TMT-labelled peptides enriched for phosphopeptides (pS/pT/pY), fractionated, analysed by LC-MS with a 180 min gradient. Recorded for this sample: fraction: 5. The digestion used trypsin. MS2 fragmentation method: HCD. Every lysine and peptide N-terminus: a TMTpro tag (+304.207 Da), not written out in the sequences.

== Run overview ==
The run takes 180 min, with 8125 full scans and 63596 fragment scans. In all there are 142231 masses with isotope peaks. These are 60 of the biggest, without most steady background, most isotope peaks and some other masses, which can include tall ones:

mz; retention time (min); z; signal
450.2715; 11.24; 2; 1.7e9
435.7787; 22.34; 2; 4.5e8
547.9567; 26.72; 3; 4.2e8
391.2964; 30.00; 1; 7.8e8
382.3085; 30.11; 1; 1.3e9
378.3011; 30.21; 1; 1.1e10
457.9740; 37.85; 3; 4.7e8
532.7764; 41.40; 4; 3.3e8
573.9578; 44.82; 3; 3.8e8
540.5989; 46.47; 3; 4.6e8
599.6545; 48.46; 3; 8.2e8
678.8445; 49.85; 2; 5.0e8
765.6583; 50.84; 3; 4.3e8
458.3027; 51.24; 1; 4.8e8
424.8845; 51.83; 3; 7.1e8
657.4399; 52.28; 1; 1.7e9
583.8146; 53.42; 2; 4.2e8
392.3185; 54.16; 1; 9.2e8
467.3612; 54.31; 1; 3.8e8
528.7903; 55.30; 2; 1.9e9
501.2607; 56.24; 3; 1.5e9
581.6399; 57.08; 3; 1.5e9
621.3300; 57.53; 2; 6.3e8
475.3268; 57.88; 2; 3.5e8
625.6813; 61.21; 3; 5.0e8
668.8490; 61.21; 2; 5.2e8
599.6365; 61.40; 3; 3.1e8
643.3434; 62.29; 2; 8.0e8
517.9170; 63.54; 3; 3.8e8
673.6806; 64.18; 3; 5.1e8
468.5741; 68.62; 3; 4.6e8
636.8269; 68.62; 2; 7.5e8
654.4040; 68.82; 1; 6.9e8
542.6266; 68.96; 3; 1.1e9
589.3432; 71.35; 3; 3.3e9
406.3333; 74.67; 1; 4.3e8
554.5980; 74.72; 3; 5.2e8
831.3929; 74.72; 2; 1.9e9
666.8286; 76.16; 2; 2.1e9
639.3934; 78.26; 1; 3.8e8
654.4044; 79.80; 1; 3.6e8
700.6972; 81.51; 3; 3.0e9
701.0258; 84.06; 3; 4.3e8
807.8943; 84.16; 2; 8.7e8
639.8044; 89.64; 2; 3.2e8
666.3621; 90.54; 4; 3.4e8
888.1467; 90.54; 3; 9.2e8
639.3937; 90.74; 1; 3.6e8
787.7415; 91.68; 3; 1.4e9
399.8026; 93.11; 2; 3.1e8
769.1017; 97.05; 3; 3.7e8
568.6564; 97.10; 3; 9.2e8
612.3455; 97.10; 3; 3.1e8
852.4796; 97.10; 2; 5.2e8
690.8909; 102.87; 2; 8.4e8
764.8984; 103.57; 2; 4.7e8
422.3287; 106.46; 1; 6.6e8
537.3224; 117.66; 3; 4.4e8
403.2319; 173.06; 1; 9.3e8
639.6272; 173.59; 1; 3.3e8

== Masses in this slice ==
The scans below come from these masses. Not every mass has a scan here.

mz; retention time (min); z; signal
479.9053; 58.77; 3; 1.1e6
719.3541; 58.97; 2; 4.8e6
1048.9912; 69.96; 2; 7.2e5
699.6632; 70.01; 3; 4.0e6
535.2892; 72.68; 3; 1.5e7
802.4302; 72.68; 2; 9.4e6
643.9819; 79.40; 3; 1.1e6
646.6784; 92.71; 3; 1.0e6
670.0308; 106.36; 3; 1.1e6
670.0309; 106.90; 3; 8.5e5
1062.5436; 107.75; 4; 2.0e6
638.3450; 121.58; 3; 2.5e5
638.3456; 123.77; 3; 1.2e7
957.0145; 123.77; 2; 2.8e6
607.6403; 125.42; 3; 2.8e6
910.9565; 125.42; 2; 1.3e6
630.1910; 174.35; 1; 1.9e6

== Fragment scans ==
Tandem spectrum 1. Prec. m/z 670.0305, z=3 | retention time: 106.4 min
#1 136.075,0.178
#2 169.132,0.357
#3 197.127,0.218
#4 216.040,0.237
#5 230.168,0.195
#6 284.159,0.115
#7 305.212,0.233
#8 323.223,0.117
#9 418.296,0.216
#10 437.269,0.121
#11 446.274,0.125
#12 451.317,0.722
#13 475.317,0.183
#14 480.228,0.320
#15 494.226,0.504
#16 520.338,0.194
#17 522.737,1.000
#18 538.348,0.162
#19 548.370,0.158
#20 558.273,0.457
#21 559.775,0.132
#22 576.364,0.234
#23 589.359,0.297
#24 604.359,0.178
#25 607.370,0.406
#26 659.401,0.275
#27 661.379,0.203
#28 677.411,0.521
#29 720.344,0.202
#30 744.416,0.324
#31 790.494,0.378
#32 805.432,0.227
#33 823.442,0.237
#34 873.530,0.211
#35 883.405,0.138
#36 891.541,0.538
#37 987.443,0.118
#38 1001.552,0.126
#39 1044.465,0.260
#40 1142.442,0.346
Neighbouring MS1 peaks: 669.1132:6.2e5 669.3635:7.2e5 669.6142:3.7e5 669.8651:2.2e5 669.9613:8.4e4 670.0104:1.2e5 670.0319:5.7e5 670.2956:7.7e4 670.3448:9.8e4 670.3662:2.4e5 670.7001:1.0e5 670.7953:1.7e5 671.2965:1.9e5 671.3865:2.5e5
Peptide: GLTTLTPVSES(ph)SK (prob. 75%) or GLTTLTPVSESS(ph)K (prob. 20%)
Assigned peaks, taking the likeliest candidate:
  284.159 internal PVS
  305.212 cleaved tag
  451.317 y1
  475.317 b2
  520.338 y2-H2O
  538.348 y2
  548.370 a3
  576.364 b3
  607.370 y3-H3PO4
  659.401 b4-H2O
  677.411 b4
  790.494 b5
  823.442 y5-H3PO4
  873.530 b6-H2O
  891.541 b6

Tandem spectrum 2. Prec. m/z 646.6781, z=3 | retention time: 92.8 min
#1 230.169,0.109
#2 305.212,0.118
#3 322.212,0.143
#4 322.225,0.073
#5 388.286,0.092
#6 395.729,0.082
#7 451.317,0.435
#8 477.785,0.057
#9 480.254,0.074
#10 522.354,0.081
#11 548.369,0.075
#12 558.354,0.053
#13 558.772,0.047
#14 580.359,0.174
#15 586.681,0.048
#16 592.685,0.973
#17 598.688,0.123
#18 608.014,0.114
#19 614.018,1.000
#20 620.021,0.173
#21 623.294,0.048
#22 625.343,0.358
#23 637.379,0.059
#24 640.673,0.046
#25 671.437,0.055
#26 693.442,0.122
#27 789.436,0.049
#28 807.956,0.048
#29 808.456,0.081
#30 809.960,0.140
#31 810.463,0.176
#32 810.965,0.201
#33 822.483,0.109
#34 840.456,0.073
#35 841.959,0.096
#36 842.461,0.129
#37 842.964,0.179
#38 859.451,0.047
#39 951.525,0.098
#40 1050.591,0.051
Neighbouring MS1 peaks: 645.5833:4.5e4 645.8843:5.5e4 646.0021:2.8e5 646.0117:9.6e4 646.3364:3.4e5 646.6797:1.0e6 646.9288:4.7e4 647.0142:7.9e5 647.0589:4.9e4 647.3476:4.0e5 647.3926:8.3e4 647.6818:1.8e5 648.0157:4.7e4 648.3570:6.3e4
Peptide: RIS(ph)M(ox)VEELEK (prob. 95%)
Assigned peaks:
  305.212 cleaved tag
  322.212 b3-H3PO4^2+
  395.729 b4-H3PO4^2+
  451.317 y1
  558.772 b6^2+
  580.359 y2
  614.018 prec-H3PO4^3+
  623.294 b7^2+
  625.343 prec-CH4SO^3+
  640.673 prec-H2O^3+
  693.442 y3
  822.483 y4
  951.525 y5
  1050.591 y6

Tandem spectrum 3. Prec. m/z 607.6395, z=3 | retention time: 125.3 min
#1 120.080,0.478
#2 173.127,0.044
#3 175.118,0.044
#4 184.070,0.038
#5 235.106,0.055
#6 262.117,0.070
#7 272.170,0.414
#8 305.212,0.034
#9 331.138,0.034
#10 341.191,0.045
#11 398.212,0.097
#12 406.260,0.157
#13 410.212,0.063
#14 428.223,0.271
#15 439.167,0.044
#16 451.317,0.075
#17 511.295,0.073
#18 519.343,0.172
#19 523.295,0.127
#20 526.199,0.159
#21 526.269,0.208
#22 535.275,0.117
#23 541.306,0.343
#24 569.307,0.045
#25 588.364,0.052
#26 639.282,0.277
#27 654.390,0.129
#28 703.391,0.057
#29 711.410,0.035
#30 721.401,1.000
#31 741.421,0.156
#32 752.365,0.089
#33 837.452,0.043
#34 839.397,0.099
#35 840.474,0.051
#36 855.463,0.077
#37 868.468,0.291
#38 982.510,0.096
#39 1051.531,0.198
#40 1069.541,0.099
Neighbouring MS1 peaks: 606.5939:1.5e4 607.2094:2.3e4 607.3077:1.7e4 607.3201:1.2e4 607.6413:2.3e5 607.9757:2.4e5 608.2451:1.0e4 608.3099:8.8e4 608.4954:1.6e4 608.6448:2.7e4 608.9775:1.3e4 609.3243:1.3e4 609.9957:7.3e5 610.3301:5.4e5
Peptide: TLSDFNSLISS(ph)PR (prob. 99%)
Assigned peaks:
  120.080 immonium F
  175.118 y1
  262.117 internal FN
  272.170 y2
  305.212 cleaved tag
  341.191 y3-H3PO4
  406.260 b1
  428.223 y4-H3PO4
  439.167 y3
  519.343 b2
  526.199 y4
  541.306 y5-H3PO4
  588.364 b3-H2O
  639.282 y5
  654.390 y6-H3PO4
  703.391 b4-H2O
  721.401 b4
  741.421 y7-H3PO4
  752.365 y6
  839.397 y7
  840.474 a5
  855.463 y8-H3PO4
  868.468 b5
  982.510 b6
  1051.531 b7-H2O
  1069.541 b7

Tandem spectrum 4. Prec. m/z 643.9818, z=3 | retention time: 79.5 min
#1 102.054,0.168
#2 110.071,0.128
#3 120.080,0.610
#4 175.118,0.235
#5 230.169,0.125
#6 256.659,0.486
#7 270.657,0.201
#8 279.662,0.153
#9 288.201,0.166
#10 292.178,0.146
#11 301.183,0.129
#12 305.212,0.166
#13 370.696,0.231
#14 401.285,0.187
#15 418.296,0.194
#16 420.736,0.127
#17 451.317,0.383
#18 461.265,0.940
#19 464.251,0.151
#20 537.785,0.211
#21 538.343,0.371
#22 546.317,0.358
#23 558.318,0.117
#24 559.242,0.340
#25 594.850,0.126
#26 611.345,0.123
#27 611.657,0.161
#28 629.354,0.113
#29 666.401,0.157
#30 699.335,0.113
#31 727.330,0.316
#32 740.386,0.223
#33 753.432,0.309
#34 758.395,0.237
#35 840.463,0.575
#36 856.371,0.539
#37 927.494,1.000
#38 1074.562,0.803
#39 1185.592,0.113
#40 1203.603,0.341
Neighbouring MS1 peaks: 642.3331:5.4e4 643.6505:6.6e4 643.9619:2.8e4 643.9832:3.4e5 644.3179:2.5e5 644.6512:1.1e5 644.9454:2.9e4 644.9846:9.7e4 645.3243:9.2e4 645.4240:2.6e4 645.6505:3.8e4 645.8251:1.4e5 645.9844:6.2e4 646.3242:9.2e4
Peptide: SS(ph)PAEFSSSQHLLR (prob. 75%) or S(ph)SPAEFSSSQHLLR (prob. 20%)
Assigned peaks, taking the likeliest candidate:
  102.054 immonium E
  110.071 immonium H
  120.080 immonium F
  175.118 y1
  288.201 y2
  305.212 cleaved tag
  401.285 y3
  420.736 y7^2+
  461.265 b2-H3PO4
  464.251 y8^2+
  537.785 y9^2+
  538.343 y4
  558.318 b3-H3PO4
  559.242 b2
  629.354 b4-H3PO4
  666.401 y5
  699.335 a4
  727.330 b4
  753.432 y6
  758.395 b5-H3PO4
  840.463 y7
  856.371 b5
  927.494 y8
  1074.562 y9
  1185.592 y10-H2O
  1203.603 y10

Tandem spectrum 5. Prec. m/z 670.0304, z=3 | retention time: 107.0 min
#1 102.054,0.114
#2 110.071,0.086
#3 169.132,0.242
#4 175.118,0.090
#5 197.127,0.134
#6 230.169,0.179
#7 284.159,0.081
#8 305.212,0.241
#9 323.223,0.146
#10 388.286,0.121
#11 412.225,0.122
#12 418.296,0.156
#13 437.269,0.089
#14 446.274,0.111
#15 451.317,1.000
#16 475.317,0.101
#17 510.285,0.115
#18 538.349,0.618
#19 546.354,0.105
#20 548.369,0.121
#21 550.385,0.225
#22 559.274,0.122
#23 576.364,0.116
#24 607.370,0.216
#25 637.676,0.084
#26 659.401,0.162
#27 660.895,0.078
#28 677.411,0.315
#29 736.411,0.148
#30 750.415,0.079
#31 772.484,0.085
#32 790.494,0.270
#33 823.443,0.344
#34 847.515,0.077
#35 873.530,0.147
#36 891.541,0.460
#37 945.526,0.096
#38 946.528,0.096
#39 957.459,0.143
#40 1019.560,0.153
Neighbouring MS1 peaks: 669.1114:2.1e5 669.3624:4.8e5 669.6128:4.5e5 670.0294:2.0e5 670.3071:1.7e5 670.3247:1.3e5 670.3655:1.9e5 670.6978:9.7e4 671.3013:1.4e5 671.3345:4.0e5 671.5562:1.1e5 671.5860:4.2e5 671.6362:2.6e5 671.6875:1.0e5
Peptide: GLTTLTPVSES(ph)SK (prob. 90%) or GLTTLTPVS(ph)ESSK (prob. 5%)
Assigned peaks, taking the likeliest candidate:
  102.054 immonium E
  169.132 internal PV-CO
  197.127 internal PV
  284.159 internal PVS
  305.212 cleaved tag
  412.225 y5-H3PO4^2+
  451.317 y1
  475.317 b2
  510.285 y7-H3PO4^2+
  538.349 y2
  548.369 a3
  559.274 y7^2+
  576.364 b3
  607.370 y3-H3PO4
  659.401 b4-H2O
  677.411 b4
  736.411 y4-H3PO4
  772.484 b5-H2O
  790.494 b5
  823.443 y5-H3PO4
  873.530 b6-H2O
  891.541 b6
  1019.560 y7-H3PO4

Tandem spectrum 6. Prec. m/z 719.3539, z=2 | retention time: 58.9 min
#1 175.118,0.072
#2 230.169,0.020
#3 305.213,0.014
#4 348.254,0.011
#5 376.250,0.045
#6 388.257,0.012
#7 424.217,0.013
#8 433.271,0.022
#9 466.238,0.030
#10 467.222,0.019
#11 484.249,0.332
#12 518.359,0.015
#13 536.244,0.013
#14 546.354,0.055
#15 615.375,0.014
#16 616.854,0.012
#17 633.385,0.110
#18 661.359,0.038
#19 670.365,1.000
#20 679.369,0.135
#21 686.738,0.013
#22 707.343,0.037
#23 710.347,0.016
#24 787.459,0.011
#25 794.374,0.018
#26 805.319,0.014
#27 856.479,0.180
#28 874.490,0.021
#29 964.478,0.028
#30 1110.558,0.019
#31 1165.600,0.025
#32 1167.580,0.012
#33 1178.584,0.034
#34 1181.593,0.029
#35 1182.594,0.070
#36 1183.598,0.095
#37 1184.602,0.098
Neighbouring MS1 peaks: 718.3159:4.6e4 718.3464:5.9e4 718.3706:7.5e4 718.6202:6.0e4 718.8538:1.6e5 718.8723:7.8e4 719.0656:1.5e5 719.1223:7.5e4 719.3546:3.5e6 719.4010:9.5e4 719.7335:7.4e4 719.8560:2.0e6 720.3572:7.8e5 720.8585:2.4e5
Peptide: AGLSPGS(ph)PPDR (prob. 99%)
Assigned peaks:
  175.118 y1
  305.213 cleaved tag
  348.254 a1
  376.250 b1
  433.271 b2
  466.238 y4-H2O
  467.222 y4-NH3
  484.249 y4
  518.359 a3
  546.354 b3
  615.375 b4-H2O
  633.385 b4
  670.365 prec-H3PO4^2+
  707.343 y7-H3PO4
  710.347 prec-H2O^2+
  787.459 b6
  794.374 y8-H3PO4
  805.319 y7
  856.479 b7-H3PO4
  964.478 y10-H3PO4
  1165.600 b10-H3PO4

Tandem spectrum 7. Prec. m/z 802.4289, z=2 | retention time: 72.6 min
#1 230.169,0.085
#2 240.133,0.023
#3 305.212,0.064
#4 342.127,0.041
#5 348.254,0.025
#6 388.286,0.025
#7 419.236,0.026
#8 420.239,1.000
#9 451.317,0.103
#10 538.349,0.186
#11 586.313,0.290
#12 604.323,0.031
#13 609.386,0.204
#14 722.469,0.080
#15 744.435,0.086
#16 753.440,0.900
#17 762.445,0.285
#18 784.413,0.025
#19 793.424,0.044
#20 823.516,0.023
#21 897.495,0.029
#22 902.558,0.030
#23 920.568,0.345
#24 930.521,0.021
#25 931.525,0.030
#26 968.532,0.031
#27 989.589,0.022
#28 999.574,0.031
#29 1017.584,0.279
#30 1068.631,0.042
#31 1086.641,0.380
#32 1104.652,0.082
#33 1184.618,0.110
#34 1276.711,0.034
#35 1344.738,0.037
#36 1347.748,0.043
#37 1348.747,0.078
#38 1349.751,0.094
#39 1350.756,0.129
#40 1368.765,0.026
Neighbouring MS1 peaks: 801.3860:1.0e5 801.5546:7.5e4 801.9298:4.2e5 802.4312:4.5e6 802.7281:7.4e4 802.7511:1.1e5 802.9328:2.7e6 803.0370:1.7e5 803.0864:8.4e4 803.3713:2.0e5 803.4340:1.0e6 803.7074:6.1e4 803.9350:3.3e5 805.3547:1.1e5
Peptide: DPS(ph)PTLASK (prob. 99%)
Assigned peaks:
  305.212 cleaved tag
  420.239 b1
  451.317 y1
  538.349 y2
  586.313 b3-H3PO4
  609.386 y3
  722.469 y4
  753.440 prec-H3PO4^2+
  784.413 b5-H3PO4
  793.424 prec-H2O^2+
  823.516 y5
  897.495 b6-H3PO4
  902.558 y6-H2O
  920.568 y6
  968.532 b7-H3PO4
  989.589 y7-H3PO4
  1086.641 y8-H3PO4
  1184.618 y8

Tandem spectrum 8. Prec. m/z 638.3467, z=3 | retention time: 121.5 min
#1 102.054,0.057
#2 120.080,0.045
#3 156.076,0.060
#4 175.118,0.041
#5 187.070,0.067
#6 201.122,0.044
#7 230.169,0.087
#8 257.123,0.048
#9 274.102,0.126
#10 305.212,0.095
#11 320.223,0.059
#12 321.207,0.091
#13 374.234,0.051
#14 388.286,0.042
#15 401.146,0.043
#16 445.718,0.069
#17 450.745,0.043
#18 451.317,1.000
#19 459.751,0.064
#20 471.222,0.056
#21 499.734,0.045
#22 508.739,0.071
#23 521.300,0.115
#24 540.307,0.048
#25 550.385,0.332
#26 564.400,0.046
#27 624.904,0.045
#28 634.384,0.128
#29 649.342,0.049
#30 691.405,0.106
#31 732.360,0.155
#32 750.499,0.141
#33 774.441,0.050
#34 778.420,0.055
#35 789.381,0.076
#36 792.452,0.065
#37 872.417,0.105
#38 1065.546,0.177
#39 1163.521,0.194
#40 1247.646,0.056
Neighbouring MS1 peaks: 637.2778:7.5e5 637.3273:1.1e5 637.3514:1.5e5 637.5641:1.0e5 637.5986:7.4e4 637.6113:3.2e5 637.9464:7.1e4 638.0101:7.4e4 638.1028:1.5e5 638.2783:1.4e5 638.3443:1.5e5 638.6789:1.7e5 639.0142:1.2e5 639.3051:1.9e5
Peptide: S(ph)FLGTSGELSVK (prob. 99%)
Assigned peaks:
  102.054 immonium E
  120.080 immonium F
  187.070 internal GE
  201.122 internal LS
  274.102 internal SGE
  305.212 cleaved tag
  451.317 y1
  521.300 b2-H3PO4
  550.385 y2
  634.384 b3-H3PO4
  691.405 b4-H3PO4
  732.360 b3
  750.499 y4
  789.381 b4
  792.452 b5-H3PO4
  872.417 b5-H2O
  1065.546 b8-H3PO4
  1163.521 b8

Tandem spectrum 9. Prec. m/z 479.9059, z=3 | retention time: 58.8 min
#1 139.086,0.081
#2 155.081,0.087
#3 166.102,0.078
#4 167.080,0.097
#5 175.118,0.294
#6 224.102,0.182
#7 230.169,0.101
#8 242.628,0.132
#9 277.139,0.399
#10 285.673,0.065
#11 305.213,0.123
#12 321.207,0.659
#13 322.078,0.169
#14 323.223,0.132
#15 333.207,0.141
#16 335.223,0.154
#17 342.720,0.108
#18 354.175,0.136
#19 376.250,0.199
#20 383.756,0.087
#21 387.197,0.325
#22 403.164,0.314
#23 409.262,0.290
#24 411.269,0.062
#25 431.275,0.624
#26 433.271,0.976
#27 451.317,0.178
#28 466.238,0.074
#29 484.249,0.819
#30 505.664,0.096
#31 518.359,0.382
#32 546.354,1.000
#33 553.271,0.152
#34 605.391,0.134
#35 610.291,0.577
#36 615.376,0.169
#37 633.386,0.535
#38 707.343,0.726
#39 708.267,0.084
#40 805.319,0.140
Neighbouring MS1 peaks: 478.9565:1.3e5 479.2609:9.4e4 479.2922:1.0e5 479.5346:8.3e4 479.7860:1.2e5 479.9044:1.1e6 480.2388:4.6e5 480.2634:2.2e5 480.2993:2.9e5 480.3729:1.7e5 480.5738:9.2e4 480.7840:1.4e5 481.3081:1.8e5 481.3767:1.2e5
Same neutral mass as scan 6, at another charge and at about the same time. The peaks in common include that scan's b1, b2, b3, b4, y1, y4 and y7.
Peptide: AGLSPGS(ph)PPDR (prob. 99%)
Assigned peaks:
  155.081 internal PG
  175.118 y1
  242.628 y4^2+
  277.139 y5-H3PO4^2+
  305.213 cleaved tag
  322.078 internal PGS(ph)
  354.175 y7-H3PO4^2+
  376.250 b1
  387.197 y3
  403.164 y7^2+
  433.271 b2
  466.238 y4-H2O
  484.249 y4
  518.359 a3
  546.354 b3
  553.271 y5-H3PO4
  605.391 a4
  610.291 y6-H3PO4
  615.376 b4-H2O
  633.386 b4
  707.343 y7-H3PO4
  708.267 y6
  805.319 y7

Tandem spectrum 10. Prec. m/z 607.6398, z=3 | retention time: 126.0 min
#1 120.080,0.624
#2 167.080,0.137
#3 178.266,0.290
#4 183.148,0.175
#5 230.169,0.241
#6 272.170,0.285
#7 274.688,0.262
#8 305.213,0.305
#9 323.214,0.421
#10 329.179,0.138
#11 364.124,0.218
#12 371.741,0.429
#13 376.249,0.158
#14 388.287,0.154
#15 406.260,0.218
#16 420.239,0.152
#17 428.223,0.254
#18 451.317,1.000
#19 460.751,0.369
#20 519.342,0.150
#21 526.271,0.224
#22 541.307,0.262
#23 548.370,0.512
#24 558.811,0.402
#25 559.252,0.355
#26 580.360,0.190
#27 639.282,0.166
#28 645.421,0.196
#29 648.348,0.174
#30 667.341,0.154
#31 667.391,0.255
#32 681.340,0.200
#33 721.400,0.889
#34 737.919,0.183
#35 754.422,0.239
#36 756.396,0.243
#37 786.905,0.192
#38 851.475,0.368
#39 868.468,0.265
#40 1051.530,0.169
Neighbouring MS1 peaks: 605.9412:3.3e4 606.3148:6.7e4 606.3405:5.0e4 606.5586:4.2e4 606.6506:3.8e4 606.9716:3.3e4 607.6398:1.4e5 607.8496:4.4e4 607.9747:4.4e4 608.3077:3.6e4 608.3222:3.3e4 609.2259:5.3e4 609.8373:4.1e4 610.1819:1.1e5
Same precursor as scan 3. Recurring here: that scan's b1, b2, b4, b5, y2 and y5.
Peptide: TLSDFNSLISS(ph)PR (prob. 85%) or TLSDFNSLIS(ph)SPR (prob. 10%)
Assigned peaks, taking the likeliest candidate:
  120.080 immonium F
  272.170 y2
  305.213 cleaved tag
  406.260 b1
  428.223 y4-H3PO4
  519.342 b2
  541.307 y5-H3PO4
  639.282 y5
  721.400 b4
  868.468 b5
  1051.530 b7-H2O

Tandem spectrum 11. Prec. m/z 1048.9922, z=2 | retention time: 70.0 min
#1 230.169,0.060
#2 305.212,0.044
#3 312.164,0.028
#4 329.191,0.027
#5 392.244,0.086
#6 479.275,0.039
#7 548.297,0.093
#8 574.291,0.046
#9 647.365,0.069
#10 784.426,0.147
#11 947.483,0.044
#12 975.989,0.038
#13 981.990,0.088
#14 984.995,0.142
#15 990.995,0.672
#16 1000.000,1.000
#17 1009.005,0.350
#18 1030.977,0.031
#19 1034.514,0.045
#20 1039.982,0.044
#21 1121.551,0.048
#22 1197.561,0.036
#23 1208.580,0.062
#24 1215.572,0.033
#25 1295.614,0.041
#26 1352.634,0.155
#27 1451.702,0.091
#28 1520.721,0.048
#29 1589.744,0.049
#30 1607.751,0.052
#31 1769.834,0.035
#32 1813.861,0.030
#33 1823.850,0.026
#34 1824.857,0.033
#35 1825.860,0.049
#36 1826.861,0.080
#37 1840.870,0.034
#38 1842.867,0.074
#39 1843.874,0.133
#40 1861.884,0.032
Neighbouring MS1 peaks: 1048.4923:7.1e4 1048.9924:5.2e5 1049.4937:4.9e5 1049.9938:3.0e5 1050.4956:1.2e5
Peptide: SSS(ph)VGSSSSYPISSAGPR (prob. 98%)
Assigned peaks:
  305.212 cleaved tag
  312.164 y3-NH3
  329.191 y3
  392.244 b1
  479.275 b2
  548.297 b3-H3PO4
  574.291 y6
  647.365 b4-H3PO4
  784.426 y8
  947.483 y9
  1000.000 prec-H3PO4^2+
  1034.514 y10
  1039.982 prec-H2O^2+
  1121.551 y11
  1208.580 y12
  1215.572 b10-H3PO4
  1295.614 y13
  1352.634 y14
  1451.702 y15
  1520.721 y16-H3PO4
  1607.751 y17-H3PO4

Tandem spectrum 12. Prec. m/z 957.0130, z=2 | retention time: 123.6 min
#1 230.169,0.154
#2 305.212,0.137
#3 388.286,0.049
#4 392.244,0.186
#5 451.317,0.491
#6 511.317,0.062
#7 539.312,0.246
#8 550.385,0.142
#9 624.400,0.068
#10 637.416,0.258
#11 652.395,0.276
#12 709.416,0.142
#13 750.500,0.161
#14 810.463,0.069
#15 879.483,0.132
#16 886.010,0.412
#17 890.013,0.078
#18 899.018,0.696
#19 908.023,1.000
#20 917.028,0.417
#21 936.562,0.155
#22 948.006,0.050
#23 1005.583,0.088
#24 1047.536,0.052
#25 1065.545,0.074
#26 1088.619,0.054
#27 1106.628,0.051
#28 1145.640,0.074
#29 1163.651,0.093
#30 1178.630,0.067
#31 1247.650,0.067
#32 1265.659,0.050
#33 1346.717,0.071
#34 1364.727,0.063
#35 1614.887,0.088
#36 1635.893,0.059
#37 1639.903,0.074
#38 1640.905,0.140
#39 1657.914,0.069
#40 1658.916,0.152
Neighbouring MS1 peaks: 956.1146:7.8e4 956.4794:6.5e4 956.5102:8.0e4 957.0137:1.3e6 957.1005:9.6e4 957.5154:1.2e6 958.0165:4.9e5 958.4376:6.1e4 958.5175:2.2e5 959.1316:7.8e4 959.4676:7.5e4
Same neutral mass as scan 8, in a different charge state, but 2 min later. A modification may sit on another residue here, which would move the fragments between the two sites. Shared peaks include that scan's y1, y2 and y4.
Peptide: SFLGTS(ph)GELSVK (prob. 99%)
Assigned peaks:
  305.212 cleaved tag
  392.244 b1
  451.317 y1
  511.317 a2
  539.312 b2
  550.385 y2
  624.400 a3
  637.416 y3
  652.395 b3
  709.416 b4
  750.500 y4
  810.463 b5
  879.483 b6-H3PO4
  908.023 prec-H3PO4^2+
  936.562 y6
  948.006 prec-H2O^2+
  1005.583 y7-H3PO4
  1065.545 b8-H3PO4
  1106.628 y8-H3PO4
  1163.651 y9-H3PO4
  1178.630 b9-H3PO4
  1265.659 b10-H3PO4
  1364.727 b11-H3PO4

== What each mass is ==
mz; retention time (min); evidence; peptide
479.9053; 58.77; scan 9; AGLSPGS(ph)PPDR
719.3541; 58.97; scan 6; AGLSPGS(ph)PPDR
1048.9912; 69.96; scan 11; SSS(ph)VGSSSSYPISSAGPR
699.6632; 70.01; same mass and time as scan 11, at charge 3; SSS(ph)VGSSSSYPISSAGPR
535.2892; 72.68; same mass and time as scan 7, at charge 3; DPS(ph)PTLASK
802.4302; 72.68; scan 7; DPS(ph)PTLASK
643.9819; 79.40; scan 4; SS(ph)PAEFSSSQHLLR (site uncertain)
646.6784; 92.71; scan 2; RIS(ph)M(ox)VEELEK
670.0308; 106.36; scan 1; GLTTLTPVSES(ph)SK (site uncertain)
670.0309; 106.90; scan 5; GLTTLTPVSES(ph)SK (site uncertain)
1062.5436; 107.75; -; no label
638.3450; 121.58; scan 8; S(ph)FLGTSGELSVK
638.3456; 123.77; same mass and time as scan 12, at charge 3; SFLGTS(ph)GELSVK
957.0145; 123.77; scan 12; SFLGTS(ph)GELSVK
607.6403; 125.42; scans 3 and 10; TLSDFNSLISS(ph)PR
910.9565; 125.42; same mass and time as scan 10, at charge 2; TLSDFNSLISS(ph)PR (site uncertain)
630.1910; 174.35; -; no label